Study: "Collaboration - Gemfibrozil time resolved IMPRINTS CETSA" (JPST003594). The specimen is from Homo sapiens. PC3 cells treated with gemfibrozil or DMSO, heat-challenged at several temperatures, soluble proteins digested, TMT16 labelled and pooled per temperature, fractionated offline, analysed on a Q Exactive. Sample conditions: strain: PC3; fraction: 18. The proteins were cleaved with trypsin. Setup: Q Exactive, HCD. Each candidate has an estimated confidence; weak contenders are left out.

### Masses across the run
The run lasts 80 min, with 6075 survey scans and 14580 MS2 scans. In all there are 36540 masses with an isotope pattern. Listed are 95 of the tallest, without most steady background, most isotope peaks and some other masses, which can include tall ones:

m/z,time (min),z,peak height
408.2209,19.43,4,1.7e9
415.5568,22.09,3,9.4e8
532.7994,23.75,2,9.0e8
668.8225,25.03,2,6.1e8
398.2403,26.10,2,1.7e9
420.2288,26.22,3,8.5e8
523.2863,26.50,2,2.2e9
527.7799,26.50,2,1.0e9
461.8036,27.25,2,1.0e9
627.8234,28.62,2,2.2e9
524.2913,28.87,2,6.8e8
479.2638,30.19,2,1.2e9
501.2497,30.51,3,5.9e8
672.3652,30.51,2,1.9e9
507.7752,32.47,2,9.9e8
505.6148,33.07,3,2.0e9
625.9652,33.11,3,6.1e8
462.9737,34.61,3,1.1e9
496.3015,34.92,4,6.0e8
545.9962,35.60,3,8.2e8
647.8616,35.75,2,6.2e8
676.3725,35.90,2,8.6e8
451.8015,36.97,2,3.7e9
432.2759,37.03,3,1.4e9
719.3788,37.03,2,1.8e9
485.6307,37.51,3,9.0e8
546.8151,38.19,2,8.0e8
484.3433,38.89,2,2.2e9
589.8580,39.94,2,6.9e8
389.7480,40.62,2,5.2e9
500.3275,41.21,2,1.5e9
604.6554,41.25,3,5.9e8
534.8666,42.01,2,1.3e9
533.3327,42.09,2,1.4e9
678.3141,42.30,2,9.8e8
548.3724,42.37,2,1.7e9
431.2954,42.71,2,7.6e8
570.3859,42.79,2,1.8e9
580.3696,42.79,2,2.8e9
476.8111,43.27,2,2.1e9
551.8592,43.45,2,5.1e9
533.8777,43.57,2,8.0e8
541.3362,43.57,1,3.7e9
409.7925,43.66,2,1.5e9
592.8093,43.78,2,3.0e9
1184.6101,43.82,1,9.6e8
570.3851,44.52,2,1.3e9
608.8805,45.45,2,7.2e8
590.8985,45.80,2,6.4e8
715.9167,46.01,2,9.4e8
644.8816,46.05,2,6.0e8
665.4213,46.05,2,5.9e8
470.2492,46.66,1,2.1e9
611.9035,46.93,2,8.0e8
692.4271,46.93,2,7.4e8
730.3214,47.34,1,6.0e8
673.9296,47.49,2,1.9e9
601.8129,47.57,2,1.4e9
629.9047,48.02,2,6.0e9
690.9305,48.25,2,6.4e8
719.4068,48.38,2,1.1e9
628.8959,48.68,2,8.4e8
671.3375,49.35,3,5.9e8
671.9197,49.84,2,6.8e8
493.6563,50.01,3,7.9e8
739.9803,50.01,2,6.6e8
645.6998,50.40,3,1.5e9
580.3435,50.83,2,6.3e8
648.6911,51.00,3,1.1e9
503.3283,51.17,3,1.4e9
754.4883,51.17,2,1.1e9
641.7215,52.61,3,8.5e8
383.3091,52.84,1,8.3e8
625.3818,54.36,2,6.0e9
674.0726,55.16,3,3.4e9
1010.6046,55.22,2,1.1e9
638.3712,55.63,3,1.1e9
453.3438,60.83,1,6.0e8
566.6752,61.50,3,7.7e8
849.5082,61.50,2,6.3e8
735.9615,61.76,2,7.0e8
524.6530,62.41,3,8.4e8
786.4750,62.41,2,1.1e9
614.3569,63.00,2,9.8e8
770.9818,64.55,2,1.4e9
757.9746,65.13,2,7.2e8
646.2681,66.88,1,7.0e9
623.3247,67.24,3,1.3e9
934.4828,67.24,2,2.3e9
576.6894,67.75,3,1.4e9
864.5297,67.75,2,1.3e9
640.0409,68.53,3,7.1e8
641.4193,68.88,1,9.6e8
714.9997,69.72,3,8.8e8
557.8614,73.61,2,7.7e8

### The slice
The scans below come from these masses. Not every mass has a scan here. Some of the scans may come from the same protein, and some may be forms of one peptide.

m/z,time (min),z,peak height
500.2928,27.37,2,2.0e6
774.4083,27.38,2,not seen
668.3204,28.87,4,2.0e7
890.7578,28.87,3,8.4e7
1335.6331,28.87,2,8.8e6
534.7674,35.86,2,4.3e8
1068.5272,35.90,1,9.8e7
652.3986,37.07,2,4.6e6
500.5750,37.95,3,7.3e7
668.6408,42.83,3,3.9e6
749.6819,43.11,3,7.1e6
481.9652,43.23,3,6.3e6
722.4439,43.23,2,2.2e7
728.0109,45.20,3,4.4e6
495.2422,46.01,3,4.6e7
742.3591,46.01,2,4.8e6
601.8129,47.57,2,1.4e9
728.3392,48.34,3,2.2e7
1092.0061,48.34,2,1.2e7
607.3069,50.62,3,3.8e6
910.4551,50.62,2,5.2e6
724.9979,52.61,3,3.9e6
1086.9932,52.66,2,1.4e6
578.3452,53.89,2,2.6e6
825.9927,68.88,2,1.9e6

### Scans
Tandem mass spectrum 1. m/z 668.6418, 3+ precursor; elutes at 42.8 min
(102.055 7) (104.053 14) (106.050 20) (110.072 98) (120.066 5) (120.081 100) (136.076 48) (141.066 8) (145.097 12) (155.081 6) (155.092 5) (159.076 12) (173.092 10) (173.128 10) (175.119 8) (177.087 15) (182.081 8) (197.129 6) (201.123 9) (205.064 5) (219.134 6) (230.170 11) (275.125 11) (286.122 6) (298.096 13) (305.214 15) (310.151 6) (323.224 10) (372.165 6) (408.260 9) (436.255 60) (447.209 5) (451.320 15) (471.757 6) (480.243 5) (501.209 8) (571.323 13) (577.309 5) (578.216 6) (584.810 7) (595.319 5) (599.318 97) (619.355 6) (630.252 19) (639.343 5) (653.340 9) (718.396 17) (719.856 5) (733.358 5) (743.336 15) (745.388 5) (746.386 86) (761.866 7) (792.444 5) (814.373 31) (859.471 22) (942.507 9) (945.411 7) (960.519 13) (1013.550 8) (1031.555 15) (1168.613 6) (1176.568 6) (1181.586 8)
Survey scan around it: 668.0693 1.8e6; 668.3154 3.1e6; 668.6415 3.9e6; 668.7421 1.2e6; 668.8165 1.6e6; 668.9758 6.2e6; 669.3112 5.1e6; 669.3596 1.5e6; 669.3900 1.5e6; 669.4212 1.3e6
Matched peaks:
106.05	y1
177.09	y2
436.26	b1
599.32	b2
746.39	b3
859.47	b4
960.52	b5
1031.56	b6
1168.61	b7
584.81	b7^2
653.34	b8^2
733.36	b9^2
761.87	b10^2
159.08	y2-H2O
942.51	b5-H2O
1013.55	b6-H2O
408.26	a1
571.32	a2
718.40	a3
145.10	int TA-CO
155.08	int TA-H2O
173.09	int TA
205.06	int GM(+15.99)
275.13	int HH
298.10	int HC(+57.02)
310.15	int TAH
447.21	int TAHH
104.05	imm. M
110.07	imm. H
120.08	imm. F
136.08	imm. Y
305.21	cleaved tag
Suggested sequence: (+304.21)-MYFLTAHHC(+57.02)GM(+15.99)GTAS (99%)

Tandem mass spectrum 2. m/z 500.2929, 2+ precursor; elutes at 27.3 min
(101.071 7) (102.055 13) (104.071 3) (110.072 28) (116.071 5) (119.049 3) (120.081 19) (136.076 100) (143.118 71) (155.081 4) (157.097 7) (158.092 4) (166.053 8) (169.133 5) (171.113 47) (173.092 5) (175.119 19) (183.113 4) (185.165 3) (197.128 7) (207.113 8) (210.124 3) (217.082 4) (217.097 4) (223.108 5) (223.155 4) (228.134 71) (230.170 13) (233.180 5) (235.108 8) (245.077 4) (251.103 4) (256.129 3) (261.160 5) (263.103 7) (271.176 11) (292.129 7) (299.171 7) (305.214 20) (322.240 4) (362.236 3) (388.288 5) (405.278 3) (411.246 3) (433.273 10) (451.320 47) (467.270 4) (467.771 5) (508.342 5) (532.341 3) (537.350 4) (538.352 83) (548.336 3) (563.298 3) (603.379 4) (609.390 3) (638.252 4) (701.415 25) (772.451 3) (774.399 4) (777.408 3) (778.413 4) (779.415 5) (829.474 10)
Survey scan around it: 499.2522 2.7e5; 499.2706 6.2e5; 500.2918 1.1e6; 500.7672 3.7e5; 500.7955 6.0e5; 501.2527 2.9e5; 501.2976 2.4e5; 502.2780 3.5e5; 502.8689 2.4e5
Matched peaks:
451.32	y1
538.35	y2
701.42	y3
772.45	y4
829.47	y5
171.11	b2
228.13	b3
299.17	b4
210.12	b3-H2O
143.12	a2
271.18	a4
157.10	int VG
207.11	int AY-CO
223.11	int YS-CO
235.11	int AY
251.10	int YS
292.13	int GAY
136.08	imm. Y
305.21	cleaved tag
Suggested sequence: AVGAYSK(+304.21) (95%)

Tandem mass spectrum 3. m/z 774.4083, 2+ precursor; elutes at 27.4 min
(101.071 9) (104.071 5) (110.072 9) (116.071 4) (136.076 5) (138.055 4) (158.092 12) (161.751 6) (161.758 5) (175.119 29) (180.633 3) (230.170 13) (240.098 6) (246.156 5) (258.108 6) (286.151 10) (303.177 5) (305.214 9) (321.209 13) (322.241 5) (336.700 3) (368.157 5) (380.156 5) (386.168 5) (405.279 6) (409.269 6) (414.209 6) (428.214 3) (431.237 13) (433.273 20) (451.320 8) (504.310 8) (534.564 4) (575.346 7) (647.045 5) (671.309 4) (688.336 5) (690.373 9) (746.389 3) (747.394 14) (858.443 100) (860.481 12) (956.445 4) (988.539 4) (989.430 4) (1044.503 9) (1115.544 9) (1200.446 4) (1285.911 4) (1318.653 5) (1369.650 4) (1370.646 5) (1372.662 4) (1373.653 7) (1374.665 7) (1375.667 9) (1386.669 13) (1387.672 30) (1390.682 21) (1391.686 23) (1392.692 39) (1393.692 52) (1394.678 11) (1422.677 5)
Matched peaks:
175.12	y1
303.18	y2
431.24	y3
688.34	y5
858.44	y7
1044.50	y9
1115.54	y10
433.27	b1
504.31	b2
575.35	b3
690.37	b4
747.39	b5
860.48	b6
988.54	b7
158.09	y1-NH3
286.15	y2-NH3
414.21	y3-NH3
671.31	y5-NH3
956.45	y8-NH3
405.28	a1
240.10	int QE-H2O
258.11	int QE
368.16	int QEQ-H2O
386.17	int QEQ
428.21	int GIQE
101.07	imm. Q
305.21	cleaved tag
Suggested sequence: (+304.21)-QAADGIQEQQR (99%)

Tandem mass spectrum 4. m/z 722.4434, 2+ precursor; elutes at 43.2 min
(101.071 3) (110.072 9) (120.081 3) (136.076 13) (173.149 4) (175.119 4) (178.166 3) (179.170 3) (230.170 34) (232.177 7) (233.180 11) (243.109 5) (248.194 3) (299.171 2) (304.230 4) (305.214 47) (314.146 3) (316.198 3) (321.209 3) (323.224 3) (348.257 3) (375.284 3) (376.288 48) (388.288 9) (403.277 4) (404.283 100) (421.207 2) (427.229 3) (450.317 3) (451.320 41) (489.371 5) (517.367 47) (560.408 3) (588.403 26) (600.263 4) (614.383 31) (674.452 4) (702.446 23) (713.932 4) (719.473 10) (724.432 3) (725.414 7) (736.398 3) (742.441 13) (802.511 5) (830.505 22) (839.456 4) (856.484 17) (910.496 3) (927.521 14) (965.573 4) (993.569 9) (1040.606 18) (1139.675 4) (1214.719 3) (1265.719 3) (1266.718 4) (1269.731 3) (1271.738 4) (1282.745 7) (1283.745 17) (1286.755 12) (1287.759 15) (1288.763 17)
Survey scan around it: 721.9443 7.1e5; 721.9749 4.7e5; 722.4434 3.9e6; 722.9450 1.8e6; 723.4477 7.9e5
Matched peaks:
451.32	y1
614.38	y2
742.44	y3
856.48	y4
927.52	y5
1040.61	y6
404.28	b1
517.37	b2
588.40	b3
702.45	b4
830.51	b5
993.57	b6
724.43	y3-H2O
725.41	y3-NH3
839.46	y4-NH3
910.50	y5-NH3
376.29	a1
489.37	a2
560.41	a3
674.45	a4
802.51	a5
965.57	a6
713.93	precursor-NH3^2
243.11	int NQ
299.17	int LAN
314.15	int ANQ
427.23	int LANQ
101.07	imm. Q
136.08	imm. Y
305.21	cleaved tag
Suggested sequence: (+304.21)-VLANQYK(+304.21) (99%)

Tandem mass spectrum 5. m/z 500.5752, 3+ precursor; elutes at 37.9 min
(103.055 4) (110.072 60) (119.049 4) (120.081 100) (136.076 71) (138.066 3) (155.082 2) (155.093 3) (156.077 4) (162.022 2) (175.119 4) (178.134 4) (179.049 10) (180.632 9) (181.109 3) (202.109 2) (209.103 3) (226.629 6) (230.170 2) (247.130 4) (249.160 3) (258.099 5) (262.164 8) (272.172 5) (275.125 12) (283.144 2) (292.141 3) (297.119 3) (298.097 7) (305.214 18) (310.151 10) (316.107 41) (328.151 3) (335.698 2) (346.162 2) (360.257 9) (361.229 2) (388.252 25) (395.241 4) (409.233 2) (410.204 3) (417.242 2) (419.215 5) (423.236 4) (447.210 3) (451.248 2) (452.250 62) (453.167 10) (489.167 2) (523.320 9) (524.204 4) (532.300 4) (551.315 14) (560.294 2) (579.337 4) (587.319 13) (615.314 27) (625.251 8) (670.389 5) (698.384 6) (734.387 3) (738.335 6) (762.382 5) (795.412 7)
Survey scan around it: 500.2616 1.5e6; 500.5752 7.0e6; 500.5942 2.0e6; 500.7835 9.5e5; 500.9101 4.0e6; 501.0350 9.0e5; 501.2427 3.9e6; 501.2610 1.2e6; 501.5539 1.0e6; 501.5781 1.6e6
Matched peaks:
179.05	y1
316.11	y2
453.17	y3
524.20	y4
625.25	y5
738.34	y6
452.25	b1
615.31	b2
762.38	b3
298.10	y2-H2O
551.32	b2-CH4SO
698.38	b3-CH4SO
587.32	a2
734.39	a3
181.11	int AH-CO
209.10	int AH
247.13	int HH-CO
275.13	int HH
292.14	int TAH-H2O
310.15	int TAH
346.16	int AHH
423.24	int LTAH
447.21	int TAHH
110.07	imm. H
120.08	imm. F
136.08	imm. Y
305.21	cleaved tag
Suggested sequence: (+304.21)-M(+15.99)YFLTAHHC(+57.02) (99%)

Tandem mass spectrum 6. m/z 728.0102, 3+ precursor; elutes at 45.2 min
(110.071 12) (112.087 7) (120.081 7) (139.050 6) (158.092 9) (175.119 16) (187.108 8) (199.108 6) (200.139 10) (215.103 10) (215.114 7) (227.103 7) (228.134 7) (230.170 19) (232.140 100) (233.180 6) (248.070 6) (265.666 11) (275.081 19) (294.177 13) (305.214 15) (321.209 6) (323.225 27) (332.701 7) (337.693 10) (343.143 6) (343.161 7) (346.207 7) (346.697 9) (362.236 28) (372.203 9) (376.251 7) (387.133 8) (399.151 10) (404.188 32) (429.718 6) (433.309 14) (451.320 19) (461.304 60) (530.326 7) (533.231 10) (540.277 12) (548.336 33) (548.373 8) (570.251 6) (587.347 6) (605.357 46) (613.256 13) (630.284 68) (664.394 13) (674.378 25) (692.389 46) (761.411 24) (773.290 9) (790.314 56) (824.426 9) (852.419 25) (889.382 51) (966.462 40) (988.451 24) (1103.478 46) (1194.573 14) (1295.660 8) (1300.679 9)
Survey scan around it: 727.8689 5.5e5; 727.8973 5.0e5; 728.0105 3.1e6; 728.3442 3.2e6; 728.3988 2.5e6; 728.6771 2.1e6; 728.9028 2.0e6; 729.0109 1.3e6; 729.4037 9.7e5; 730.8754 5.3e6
Matched peaks:
175.12	y1
232.14	y2
404.19	y4
533.23	y5
630.28	y6
790.31	y7
889.38	y8
988.45	y9
1103.48	y10
362.24	b1
461.30	b2
548.34	b3
605.36	b4
692.39	b5
852.42	b6
966.46	b7
1194.57	b9
158.09	y1-NH3
215.11	y2-NH3
613.26	y6-NH3
773.29	y7-NH3
530.33	b3-H2O
587.35	b4-H2O
674.38	b5-H2O
433.31	a2
664.39	a5
824.43	a6
187.11	int VS
199.11	int PE-CO
200.14	int NI-CO
215.10	int DV
227.10	int PE
228.13	int NI
248.07	int SC(+57.02)
275.08	int C(+57.02)N
343.16	int NID
387.13	int C(+57.02)PE
399.15	int PEGD
112.09	imm. R-NH3
305.21	cleaved tag
Suggested sequence: (+304.21)-GVSGSC(+57.02)NIDVVC(+57.02)PEGDGR (99%)

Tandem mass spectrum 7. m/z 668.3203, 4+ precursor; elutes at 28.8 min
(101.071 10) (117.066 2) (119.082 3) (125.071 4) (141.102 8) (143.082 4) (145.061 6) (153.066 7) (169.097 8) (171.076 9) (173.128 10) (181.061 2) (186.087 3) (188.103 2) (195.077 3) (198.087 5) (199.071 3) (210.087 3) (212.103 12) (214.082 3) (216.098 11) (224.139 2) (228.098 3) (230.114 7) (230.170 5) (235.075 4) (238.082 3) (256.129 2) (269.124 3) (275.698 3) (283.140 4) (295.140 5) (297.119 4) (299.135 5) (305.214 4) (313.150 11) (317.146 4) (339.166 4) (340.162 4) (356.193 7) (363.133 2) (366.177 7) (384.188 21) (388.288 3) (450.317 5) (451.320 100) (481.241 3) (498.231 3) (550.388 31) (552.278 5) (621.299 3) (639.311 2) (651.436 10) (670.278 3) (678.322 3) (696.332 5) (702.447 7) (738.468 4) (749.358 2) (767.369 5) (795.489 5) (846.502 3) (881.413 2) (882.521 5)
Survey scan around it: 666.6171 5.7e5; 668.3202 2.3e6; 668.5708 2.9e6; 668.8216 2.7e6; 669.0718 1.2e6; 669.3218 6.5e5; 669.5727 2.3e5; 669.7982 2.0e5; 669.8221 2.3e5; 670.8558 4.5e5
Matched peaks:
451.32	y1
550.39	y2
275.70	y2^2
651.44	y3
738.47	y4
795.49	y5
882.52	y6
169.10	b2
283.14	b3
384.19	b4
481.24	b5
552.28	b6
639.31	b7
696.33	b8
767.37	b9
881.41	b10
366.18	b4-H2O
621.30	b7-H2O
678.32	b8-H2O
749.36	b9-H2O
141.10	a2
356.19	a4
117.07	int SG-CO
145.06	int SG
186.09	int AN
188.10	int NT-CO
198.09	int NT-H2O
212.10	int PN
216.10	int NT
230.11	int QT
235.08	int SM(+15.99)
256.13	int PAS
295.14	int PNT-H2O
299.14	int SQT-H2O
313.15	int PNT
317.15	int SQT
363.13	int M(+15.99)SQ
498.23	int PASGAN
101.07	imm. Q
305.21	cleaved tag
Suggested sequence: APNTPASGANGDGSM(+15.99)SQTQSGSTVK(+304.21) (99%)

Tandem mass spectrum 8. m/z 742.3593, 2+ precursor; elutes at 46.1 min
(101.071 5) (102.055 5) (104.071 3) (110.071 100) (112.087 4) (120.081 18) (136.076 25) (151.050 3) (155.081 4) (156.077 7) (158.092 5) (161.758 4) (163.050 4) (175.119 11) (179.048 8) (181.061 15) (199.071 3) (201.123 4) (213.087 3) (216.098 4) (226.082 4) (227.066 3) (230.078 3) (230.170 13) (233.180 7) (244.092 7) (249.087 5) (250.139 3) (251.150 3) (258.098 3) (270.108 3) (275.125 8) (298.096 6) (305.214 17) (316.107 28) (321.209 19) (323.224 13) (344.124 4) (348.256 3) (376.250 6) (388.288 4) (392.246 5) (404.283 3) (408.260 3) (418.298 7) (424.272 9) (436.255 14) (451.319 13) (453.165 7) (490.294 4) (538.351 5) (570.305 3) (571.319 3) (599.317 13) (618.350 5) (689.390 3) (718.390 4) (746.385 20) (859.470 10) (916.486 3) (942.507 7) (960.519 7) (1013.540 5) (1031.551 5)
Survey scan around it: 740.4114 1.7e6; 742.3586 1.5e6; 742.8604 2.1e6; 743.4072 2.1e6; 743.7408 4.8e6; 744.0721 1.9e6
Compared with scan 5, this peptide measures about 16.00 Da lighter. Shared peaks include that scan's y1, y2 and y3. Shifted by that mass: scan 5's b1 to 436.26, b2 to 599.32, b3 to 746.39.
Matched peaks:
179.05	y1
316.11	y2
453.17	y3
436.26	b1
599.32	b2
746.39	b3
859.47	b4
960.52	b5
1031.55	b6
298.10	y2-H2O
942.51	b5-H2O
1013.54	b6-H2O
408.26	a1
571.32	a2
718.39	a3
275.13	int HH
110.07	imm. H
120.08	imm. F
136.08	imm. Y
305.21	cleaved tag
Suggested sequence: (+304.21)-MYFLTAHHC(+57.02) (99%)

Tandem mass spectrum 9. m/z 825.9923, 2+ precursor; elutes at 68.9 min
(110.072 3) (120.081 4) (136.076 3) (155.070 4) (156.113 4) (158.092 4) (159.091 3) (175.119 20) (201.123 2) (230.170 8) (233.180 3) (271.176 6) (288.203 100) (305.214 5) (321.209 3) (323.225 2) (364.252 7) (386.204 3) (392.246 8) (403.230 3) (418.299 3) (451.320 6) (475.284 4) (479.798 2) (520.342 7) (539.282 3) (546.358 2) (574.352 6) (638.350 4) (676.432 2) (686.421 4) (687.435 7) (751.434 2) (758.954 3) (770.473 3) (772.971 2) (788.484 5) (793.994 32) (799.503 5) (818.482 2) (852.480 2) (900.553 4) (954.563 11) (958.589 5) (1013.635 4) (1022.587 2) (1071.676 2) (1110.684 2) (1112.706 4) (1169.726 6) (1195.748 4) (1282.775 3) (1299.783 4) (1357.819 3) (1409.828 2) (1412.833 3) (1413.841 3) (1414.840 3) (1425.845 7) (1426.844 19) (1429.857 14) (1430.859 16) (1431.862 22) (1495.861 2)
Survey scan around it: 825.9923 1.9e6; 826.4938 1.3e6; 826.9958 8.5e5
Matched peaks:
175.12	y1
288.20	y2
403.23	y3
686.42	y6
799.50	y7
900.55	y8
1013.64	y9
1112.71	y10
392.25	b1
539.28	b2
638.35	b3
751.43	b4
852.48	b5
1022.59	b7
158.09	y1-NH3
271.18	y2-NH3
386.20	y3-NH3
1195.75	y11-CH4SO
475.28	b2-CH4SO
574.35	b3-CH4SO
687.44	b4-CH4SO
788.48	b5-CH4SO
958.59	b7-CH4SO
1071.68	b8-CH4SO
1299.78	b10-CH4SO
364.25	a1
793.99	precursor-CH4SO^2
305.21	cleaved tag
Suggested sequence: (+304.21)-SM(+15.99)VLTLGLIDLR (99%)

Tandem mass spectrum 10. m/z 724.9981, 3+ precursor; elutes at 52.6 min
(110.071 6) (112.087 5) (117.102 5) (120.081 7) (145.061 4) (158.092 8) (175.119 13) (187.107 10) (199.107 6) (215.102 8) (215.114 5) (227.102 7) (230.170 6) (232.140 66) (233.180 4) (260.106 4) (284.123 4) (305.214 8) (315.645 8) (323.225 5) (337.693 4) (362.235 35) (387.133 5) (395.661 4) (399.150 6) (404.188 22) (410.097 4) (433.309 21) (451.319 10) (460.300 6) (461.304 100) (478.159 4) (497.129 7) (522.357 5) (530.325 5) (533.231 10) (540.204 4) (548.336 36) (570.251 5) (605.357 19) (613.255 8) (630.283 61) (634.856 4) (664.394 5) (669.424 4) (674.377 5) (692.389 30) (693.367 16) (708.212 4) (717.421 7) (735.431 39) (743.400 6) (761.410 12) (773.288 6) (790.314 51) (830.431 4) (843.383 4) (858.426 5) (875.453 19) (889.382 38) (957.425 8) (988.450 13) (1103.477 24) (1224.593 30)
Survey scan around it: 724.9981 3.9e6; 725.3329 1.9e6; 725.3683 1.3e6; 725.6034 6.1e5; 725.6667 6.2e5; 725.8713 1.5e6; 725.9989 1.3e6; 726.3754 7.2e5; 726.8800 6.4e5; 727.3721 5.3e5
Compared with scan 6, the neutral mass is about 9.04 Da lighter. Recurring here: scan 6's y2, y4, y5, y6, y7, y8, y9 and y10. Shifted by that mass: that scan's b6 to 843.38, b7 to 957.43.
Matched peaks:
175.12	y1
232.14	y2
404.19	y4
533.23	y5
630.28	y6
315.65	y6^2
790.31	y7
395.66	y7^2
889.38	y8
988.45	y9
1103.48	y10
362.24	b1
461.30	b2
548.34	b3
605.36	b4
692.39	b5
843.38	b6
957.43	b7
158.09	y1-NH3
215.11	y2-NH3
613.26	y6-NH3
773.29	y7-NH3
530.33	b3-H2O
674.38	b5-H2O
433.31	a2
664.39	a5
145.06	int SG
187.11	int VS
199.11	int PE-CO
215.10	int DV
227.10	int PE
260.11	int VC(+57.02)
284.12	int PEG
387.13	int C(+57.02)PE
399.15	int PEGD
410.10	int GSC(+47.98)N
112.09	imm. R-NH3
305.21	cleaved tag
Suggested sequence: (+304.21)-GVSGSC(+47.98)NIDVVC(+57.02)PEGDGR (90%)

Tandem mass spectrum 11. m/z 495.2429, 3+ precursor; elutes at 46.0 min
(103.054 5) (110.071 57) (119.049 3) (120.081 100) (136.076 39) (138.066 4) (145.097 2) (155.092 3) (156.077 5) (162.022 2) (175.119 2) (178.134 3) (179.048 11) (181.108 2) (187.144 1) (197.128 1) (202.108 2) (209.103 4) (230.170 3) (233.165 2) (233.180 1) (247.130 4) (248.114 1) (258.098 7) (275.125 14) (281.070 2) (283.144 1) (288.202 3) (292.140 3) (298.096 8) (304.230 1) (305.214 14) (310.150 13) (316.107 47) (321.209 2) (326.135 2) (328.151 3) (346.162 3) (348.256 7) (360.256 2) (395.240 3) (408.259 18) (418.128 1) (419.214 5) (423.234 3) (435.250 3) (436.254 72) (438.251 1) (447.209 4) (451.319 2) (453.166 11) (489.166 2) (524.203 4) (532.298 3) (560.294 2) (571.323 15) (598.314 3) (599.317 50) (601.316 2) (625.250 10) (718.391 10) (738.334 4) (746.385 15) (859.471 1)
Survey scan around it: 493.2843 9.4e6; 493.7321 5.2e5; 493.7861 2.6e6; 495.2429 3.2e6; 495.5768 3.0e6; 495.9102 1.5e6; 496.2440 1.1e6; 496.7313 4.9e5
The same neutral mass as scan 8, in a different charge state and at about the same time. Shared peaks include scan 8's b1, b2, b3, b4, y1, y2 and y3.
Matched peaks:
179.05	y1
316.11	y2
453.17	y3
524.20	y4
625.25	y5
738.33	y6
436.25	b1
599.32	b2
746.39	b3
859.47	b4
298.10	y2-H2O
408.26	a1
571.32	a2
718.39	a3
181.11	int AH-CO
209.10	int AH
247.13	int HH-CO
275.13	int HH
292.14	int TAH-H2O
310.15	int TAH
346.16	int AHH
423.23	int LTAH
447.21	int TAHH
110.07	imm. H
120.08	imm. F
136.08	imm. Y
305.21	cleaved tag
Suggested sequence: (+304.21)-MYFLTAHHC(+57.02) (99%)

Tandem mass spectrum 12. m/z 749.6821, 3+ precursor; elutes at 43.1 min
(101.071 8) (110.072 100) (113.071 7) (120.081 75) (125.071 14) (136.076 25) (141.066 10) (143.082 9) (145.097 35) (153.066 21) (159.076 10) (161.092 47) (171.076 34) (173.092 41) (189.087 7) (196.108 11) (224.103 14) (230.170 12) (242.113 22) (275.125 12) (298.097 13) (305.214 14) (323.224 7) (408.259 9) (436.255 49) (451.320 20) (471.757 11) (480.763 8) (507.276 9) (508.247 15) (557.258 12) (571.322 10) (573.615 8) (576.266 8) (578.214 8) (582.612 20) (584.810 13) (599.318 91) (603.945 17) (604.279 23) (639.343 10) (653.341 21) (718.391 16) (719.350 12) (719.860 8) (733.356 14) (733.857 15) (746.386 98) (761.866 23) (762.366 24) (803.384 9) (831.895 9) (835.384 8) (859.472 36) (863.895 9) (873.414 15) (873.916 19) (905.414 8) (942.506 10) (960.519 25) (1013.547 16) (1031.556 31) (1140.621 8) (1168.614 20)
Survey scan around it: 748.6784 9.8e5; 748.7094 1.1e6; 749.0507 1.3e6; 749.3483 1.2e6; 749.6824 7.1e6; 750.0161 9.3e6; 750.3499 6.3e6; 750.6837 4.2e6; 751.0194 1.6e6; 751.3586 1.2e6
Relative to scan 1, this peptide measures about 243.12 Da heavier. Recurring here: scan 1's b4, b5, b6, b7, b7^2, b8^2, b9^2 and b10^2.
Matched peaks:
161.09	y2
436.26	b1
599.32	b2
746.39	b3
859.47	b4
960.52	b5
1031.56	b6
1168.61	b7
584.81	b7^2
653.34	b8^2
733.36	b9^2
761.87	b10^2
835.38	b11^2
863.90	b12^2
143.08	y2-H2O
942.51	b5-H2O
1013.55	b6-H2O
905.41	b13-H2O^2
408.26	a1
571.32	a2
718.39	a3
1140.62	a7
141.07	int GT-H2O
145.10	int TA-CO
159.08	int GT
171.08	int ST-H2O
173.09	int TA
189.09	int ST
275.13	int HH
298.10	int HC(+57.02)
110.07	imm. H
120.08	imm. F
136.08	imm. Y
305.21	cleaved tag
733.86	b9^2+i
762.37	b10^2+i
Suggested sequence: (+304.21)-MYFLTAHHC(+57.02)GM(+15.99)GTASTAA (99%)

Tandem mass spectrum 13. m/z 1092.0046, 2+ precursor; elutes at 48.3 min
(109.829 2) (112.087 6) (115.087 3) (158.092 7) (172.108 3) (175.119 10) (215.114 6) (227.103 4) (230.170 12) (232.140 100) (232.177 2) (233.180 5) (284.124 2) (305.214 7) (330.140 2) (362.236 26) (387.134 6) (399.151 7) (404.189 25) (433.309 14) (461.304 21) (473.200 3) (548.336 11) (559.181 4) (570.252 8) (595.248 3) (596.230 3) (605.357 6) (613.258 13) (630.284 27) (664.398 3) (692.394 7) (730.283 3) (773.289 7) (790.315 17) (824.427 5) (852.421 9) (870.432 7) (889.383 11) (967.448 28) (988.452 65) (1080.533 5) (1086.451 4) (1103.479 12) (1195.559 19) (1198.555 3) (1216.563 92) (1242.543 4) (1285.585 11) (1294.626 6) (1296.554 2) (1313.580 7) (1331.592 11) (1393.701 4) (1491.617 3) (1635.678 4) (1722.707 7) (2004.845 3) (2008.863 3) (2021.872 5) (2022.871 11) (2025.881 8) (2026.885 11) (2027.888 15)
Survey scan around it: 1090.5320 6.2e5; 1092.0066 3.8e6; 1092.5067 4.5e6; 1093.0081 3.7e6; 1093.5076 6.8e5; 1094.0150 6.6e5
Relative to scan 6, the neutral mass is about 0.99 Da heavier. Recurring here: scan 6's y1, y2, y4, y6, y7, y8, y9 and y10. Shifted by that mass: scan 6's b7 to 967.45, b9 to 1195.56.
Matched peaks:
175.12	y1
232.14	y2
404.19	y4
630.28	y6
790.32	y7
889.38	y8
988.45	y9
1103.48	y10
1216.56	y11
1331.59	y12
1491.62	y13
1635.68	y15
1722.71	y16
362.24	b1
461.30	b2
548.34	b3
605.36	b4
692.39	b5
852.42	b6
967.45	b7
1080.53	b8
1195.56	b9
1294.63	b10
1393.70	b11
158.09	y1-NH3
215.11	y2-NH3
330.14	y3-NH3
613.26	y6-NH3
773.29	y7-NH3
1086.45	y10-NH3
1198.56	y11-H2O
1313.58	y12-H2O
433.31	a2
664.40	a5
824.43	a6
227.10	int PE
284.12	int PEG
387.13	int C(+57.02)PE
399.15	int PEGD
112.09	imm. R-NH3
305.21	cleaved tag
Suggested sequence: (+304.21)-GVSGSC(+57.02)N(+0.98)IDVVC(+57.02)PEGDGR (99%)

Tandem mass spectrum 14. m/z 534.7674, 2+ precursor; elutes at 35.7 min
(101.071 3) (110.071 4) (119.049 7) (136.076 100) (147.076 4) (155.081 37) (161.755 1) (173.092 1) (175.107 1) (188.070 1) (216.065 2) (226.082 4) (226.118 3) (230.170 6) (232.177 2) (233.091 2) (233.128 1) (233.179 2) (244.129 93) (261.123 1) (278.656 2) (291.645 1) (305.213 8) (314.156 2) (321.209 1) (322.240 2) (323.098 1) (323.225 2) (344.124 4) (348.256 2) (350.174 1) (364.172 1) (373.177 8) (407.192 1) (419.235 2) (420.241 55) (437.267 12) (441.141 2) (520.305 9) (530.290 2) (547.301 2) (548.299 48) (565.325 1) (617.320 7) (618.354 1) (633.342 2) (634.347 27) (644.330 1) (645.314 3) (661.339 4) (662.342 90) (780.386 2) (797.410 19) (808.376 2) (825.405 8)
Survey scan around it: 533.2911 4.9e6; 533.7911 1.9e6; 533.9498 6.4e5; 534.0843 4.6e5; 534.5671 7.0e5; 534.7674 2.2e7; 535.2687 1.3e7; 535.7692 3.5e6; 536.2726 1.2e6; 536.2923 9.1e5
Matched peaks:
147.08	y2
244.13	y3
407.19	y4
420.24	b1
548.30	b2
662.34	b3
825.41	b4
226.12	y3-H2O
530.29	b2-H2O
644.33	b3-H2O
645.31	b3-NH3
808.38	b4-NH3
520.31	a2
634.35	a3
797.41	a4
155.08	int PG
233.13	int YP-CO
261.12	int YP
101.07	imm. Q
136.08	imm. Y
305.21	cleaved tag
Suggested sequence: (+304.21)-DQNYPGA (95%)

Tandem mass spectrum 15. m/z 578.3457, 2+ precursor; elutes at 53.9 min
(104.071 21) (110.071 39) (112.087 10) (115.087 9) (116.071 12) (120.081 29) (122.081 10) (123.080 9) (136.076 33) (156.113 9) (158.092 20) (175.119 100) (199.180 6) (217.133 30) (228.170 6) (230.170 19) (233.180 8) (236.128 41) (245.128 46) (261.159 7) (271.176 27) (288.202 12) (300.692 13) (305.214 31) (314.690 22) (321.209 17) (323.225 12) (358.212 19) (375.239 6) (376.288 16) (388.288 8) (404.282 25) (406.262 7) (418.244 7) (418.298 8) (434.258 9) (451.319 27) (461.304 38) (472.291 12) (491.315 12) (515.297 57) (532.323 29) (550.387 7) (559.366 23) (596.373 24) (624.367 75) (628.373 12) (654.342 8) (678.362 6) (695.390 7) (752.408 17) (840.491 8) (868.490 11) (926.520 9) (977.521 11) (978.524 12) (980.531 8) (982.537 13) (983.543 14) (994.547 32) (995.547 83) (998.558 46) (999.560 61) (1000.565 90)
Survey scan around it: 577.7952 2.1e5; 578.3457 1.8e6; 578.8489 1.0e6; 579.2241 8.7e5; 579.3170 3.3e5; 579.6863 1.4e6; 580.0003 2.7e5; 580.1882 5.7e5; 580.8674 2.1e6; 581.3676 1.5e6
Matched peaks:
175.12	y1
288.20	y2
532.32	y4
695.39	y5
752.41	y6
404.28	b1
461.30	b2
624.37	b3
868.49	b5
158.09	y1-NH3
271.18	y2-NH3
418.24	y3-NH3
515.30	y4-NH3
678.36	y5-NH3
376.29	a1
596.37	a3
840.49	a5
358.21	int PFL
112.09	imm. R-NH3
120.08	imm. F
136.08	imm. Y
305.21	cleaved tag
Suggested sequence: (+304.21)-VGYPFLR (98%)

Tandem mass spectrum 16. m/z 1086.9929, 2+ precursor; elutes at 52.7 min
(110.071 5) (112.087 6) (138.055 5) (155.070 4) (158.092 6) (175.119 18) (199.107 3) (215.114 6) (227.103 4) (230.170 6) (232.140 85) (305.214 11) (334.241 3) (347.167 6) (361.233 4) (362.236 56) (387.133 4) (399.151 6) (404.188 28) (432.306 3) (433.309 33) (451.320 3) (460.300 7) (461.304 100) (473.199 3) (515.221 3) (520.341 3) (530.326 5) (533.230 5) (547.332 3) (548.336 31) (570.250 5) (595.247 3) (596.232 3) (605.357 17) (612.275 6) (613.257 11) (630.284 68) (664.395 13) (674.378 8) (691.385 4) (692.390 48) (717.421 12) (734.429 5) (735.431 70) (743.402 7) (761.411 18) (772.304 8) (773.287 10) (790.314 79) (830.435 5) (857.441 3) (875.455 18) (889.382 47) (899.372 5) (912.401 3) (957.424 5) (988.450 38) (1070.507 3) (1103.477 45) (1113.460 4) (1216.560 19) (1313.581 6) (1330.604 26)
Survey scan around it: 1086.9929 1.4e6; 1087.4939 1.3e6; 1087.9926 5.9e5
Same neutral mass as scan 10, at another charge and at about the same time. Shared peaks include that scan's y2, y4, y5, y6, y7, y8, y9 and y10.
Matched peaks:
175.12	y1
232.14	y2
347.17	y3
404.19	y4
533.23	y5
630.28	y6
790.31	y7
889.38	y8
988.45	y9
1103.48	y10
1216.56	y11
1330.60	y12
362.24	b1
461.30	b2
548.34	b3
605.36	b4
692.39	b5
957.42	b7
1070.51	b8
158.09	y1-NH3
215.11	y2-NH3
515.22	y5-H2O
612.28	y6-H2O
613.26	y6-NH3
772.30	y7-H2O
773.29	y7-NH3
1313.58	y12-NH3
530.33	b3-H2O
674.38	b5-H2O
334.24	a1
433.31	a2
520.34	a3
664.40	a5
199.11	int PE-CO
227.10	int PE
387.13	int C(+57.02)PE
399.15	int PEGD
112.09	imm. R-NH3
305.21	cleaved tag
Suggested sequence: (+304.21)-GVSGSC(+47.98)NIDVVC(+57.02)PEGDGR (90%)

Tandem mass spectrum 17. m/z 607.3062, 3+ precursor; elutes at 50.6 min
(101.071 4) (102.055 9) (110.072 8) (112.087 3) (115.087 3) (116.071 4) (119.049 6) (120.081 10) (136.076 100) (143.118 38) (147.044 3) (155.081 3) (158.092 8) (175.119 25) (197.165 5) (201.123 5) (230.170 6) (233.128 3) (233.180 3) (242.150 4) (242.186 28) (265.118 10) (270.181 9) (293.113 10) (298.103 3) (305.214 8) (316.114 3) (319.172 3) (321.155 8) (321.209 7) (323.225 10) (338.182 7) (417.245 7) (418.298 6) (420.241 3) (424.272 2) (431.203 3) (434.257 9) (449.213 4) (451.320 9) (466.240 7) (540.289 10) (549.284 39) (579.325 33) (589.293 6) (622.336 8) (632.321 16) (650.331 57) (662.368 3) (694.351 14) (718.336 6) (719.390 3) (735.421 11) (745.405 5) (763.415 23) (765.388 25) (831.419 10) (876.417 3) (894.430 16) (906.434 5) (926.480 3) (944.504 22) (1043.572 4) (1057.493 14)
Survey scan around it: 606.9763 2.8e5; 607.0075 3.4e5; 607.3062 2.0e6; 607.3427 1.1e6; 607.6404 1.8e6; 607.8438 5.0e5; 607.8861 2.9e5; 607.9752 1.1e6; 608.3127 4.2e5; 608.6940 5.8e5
Matched peaks:
175.12	y1
338.18	y2
466.24	y3
579.33	y4
694.35	y5
765.39	y6
894.43	y7
1057.49	y8
434.26	b1
549.28	b2
650.33	b3
763.42	b4
926.48	b5
158.09	y1-NH3
321.16	y2-NH3
449.21	y3-NH3
876.42	y7-H2O
632.32	b3-H2O
745.41	b4-H2O
622.34	a3
735.42	a4
242.15	int LQ
265.12	int YE-CO
293.11	int YE
298.10	int EAD-H2O
316.11	int EAD
101.07	imm. Q
102.06	imm. E
112.09	imm. R-NH3
136.08	imm. Y
305.21	cleaved tag
Suggested sequence: (+304.21)-EDTIYEADLQYR (99%)

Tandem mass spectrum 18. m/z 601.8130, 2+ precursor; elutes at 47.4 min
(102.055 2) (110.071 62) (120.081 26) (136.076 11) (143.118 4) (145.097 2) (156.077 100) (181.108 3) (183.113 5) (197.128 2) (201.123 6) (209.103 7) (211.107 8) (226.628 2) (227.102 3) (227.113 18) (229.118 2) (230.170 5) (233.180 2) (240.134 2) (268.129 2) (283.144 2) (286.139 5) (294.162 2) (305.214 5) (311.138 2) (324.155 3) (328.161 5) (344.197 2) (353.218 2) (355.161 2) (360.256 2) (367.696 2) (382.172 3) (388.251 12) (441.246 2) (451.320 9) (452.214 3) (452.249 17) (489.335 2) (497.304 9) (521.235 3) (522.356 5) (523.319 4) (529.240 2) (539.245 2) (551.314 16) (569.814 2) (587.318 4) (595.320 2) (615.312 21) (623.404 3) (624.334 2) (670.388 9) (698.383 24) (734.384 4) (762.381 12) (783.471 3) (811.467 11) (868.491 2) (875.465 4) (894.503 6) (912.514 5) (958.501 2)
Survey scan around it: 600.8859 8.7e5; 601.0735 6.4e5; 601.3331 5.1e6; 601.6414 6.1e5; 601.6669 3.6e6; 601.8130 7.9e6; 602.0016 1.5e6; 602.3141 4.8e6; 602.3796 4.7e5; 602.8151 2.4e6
Compared with scan 5, the neutral mass is about 297.09 Da lighter. Recurring here: that scan's b1, b2 and b3. Moved by the same mass: that scan's y3 to 156.08 (y1 here), y4 to 227.11 (y2 here), y5 to 328.16 (y3 here), y6 to 441.25 (y4 here).
Matched peaks:
156.08	y1
227.11	y2
328.16	y3
441.25	y4
452.25	b1
615.31	b2
762.38	b3
875.47	b4
209.10	y2-H2O
551.31	b2-CH4SO
698.38	b3-CH4SO
811.47	b4-CH4SO
912.51	b5-CH4SO
958.50	b5-H2O
587.32	a2
734.38	a3
569.81	precursor-CH4SO^2
283.14	int YF-CO
311.14	int YF
110.07	imm. H
120.08	imm. F
136.08	imm. Y
305.21	cleaved tag
Suggested sequence: (+304.21)-M(+15.99)YFLTAH (99%)

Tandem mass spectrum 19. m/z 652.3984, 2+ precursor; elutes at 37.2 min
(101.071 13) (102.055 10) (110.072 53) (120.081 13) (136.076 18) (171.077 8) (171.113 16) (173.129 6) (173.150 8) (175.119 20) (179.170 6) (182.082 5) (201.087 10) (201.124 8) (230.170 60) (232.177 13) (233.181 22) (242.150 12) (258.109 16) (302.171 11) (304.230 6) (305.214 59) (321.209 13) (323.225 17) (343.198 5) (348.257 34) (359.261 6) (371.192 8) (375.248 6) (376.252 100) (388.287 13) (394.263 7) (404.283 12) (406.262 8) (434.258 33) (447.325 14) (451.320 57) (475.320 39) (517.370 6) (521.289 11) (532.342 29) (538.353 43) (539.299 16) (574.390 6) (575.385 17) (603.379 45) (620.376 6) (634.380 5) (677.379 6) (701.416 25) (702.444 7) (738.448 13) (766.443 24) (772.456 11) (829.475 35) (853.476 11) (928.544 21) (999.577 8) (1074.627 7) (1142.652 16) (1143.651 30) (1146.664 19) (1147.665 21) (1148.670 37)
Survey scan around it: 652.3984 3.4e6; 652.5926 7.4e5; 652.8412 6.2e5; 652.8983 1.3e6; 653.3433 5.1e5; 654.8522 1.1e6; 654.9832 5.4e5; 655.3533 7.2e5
Relative to scan 2, this peptide measures about 304.21 Da heavier. The peaks in common include that scan's y1, y2, y3, y4 and y5. Shifted by that mass: scan 2's b2 to 475.32, b3 to 532.34, b4 to 603.38.
Matched peaks:
451.32	y1
538.35	y2
701.42	y3
772.46	y4
829.48	y5
928.54	y6
376.25	b1
475.32	b2
532.34	b3
603.38	b4
766.44	b5
853.48	b6
348.26	a1
447.33	a2
575.39	a4
738.45	a5
136.08	imm. Y
305.21	cleaved tag
Suggested sequence: (+304.21)-AVGAYSK(+304.21) (99%)

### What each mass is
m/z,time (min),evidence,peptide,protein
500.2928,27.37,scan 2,AVGAYSK(+304.21),"Protease 1 (P15636) of Achromobacter lyticus, a contaminant"
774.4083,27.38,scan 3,(+304.21)-QAADGIQEQQR,ADSS2
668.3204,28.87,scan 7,APNTPASGANGDGSM(+15.99)SQTQSGSTVK(+304.21),"Protease 1 (P15636) of Achromobacter lyticus, a contaminant"
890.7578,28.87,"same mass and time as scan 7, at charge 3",APNTPASGANGDGSM(+15.99)SQTQSGSTVK(+304.21),"Protease 1 (P15636) of Achromobacter lyticus, a contaminant"
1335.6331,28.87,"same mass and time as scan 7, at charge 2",APNTPASGANGDGSM(+15.99)SQTQSGSTVK(+304.21),"Protease 1 (P15636) of Achromobacter lyticus, a contaminant"
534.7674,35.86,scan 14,(+304.21)-DQNYPGA,"Protease 1 (P15636) of Achromobacter lyticus, a contaminant"
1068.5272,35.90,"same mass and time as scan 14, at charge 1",(+304.21)-DQNYPGA,"Protease 1 (P15636) of Achromobacter lyticus, a contaminant"
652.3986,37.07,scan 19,(+304.21)-AVGAYSK(+304.21),"Protease 1 (P15636) of Achromobacter lyticus, a contaminant"
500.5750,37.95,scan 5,(+304.21)-M(+15.99)YFLTAHHC(+57.02),"Protease 1 (P15636) of Achromobacter lyticus, a contaminant"
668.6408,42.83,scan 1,(+304.21)-MYFLTAHHC(+57.02)GM(+15.99)GTAS,"Protease 1 (P15636) of Achromobacter lyticus, a contaminant"
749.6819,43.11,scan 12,(+304.21)-MYFLTAHHC(+57.02)GM(+15.99)GTASTAA,"Protease 1 (P15636) of Achromobacter lyticus, a contaminant"
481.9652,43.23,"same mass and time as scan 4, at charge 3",(+304.21)-VLANQYK(+304.21),ADSS2
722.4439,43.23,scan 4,(+304.21)-VLANQYK(+304.21),ADSS2
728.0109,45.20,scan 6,(+304.21)-GVSGSC(+57.02)NIDVVC(+57.02)PEGDGR,"Protease 1 (P15636) of Achromobacter lyticus, a contaminant"
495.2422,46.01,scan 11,(+304.21)-MYFLTAHHC(+57.02),"Protease 1 (P15636) of Achromobacter lyticus, a contaminant"
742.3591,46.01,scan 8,(+304.21)-MYFLTAHHC(+57.02),"Protease 1 (P15636) of Achromobacter lyticus, a contaminant"
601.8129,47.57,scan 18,(+304.21)-M(+15.99)YFLTAH,"Protease 1 (P15636) of Achromobacter lyticus, a contaminant"
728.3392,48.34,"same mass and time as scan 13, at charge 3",(+304.21)-GVSGSC(+57.02)N(+0.98)IDVVC(+57.02)PEGDGR,"Protease 1 (P15636) of Achromobacter lyticus, a contaminant"
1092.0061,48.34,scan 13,(+304.21)-GVSGSC(+57.02)N(+0.98)IDVVC(+57.02)PEGDGR,"Protease 1 (P15636) of Achromobacter lyticus, a contaminant"
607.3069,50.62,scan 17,(+304.21)-EDTIYEADLQYR,ITGA1
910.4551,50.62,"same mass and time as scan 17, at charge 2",(+304.21)-EDTIYEADLQYR,ITGA1
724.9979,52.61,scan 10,(+304.21)-GVSGSC(+47.98)NIDVVC(+57.02)PEGDGR,"Protease 1 (P15636) of Achromobacter lyticus, a contaminant"
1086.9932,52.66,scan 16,(+304.21)-GVSGSC(+47.98)NIDVVC(+57.02)PEGDGR,"Protease 1 (P15636) of Achromobacter lyticus, a contaminant"
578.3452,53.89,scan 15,(+304.21)-VGYPFLR,ITGA1
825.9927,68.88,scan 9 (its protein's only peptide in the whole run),(+304.21)-SM(+15.99)VLTLGLIDLR,ATPAF2 (rests on one peptide)

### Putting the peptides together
- Scans 1, 2, 5, 6, 7, 8, 10, 11, 12, 13, 14, 16, 18 and 19: 8 peptides of Protease 1 (P15636, Achromobacter lyticus), a common contaminant. These scans cover residues 206-223, 229-235, 255-272, 287-311 and 343-349 of its 653 residues.
- Scans 3 and 4: 2 peptides of Adenylosuccinate synthetase isozyme 2 (ADSS2, P30520). These scans cover residues 141-151 and 197-203 of its 456 residues.
- Scans 15 and 17: 2 peptides of Integrin alpha-1 (ITGA1, P56199). These scans cover residues 712-723 and 888-894 of its 1179 residues.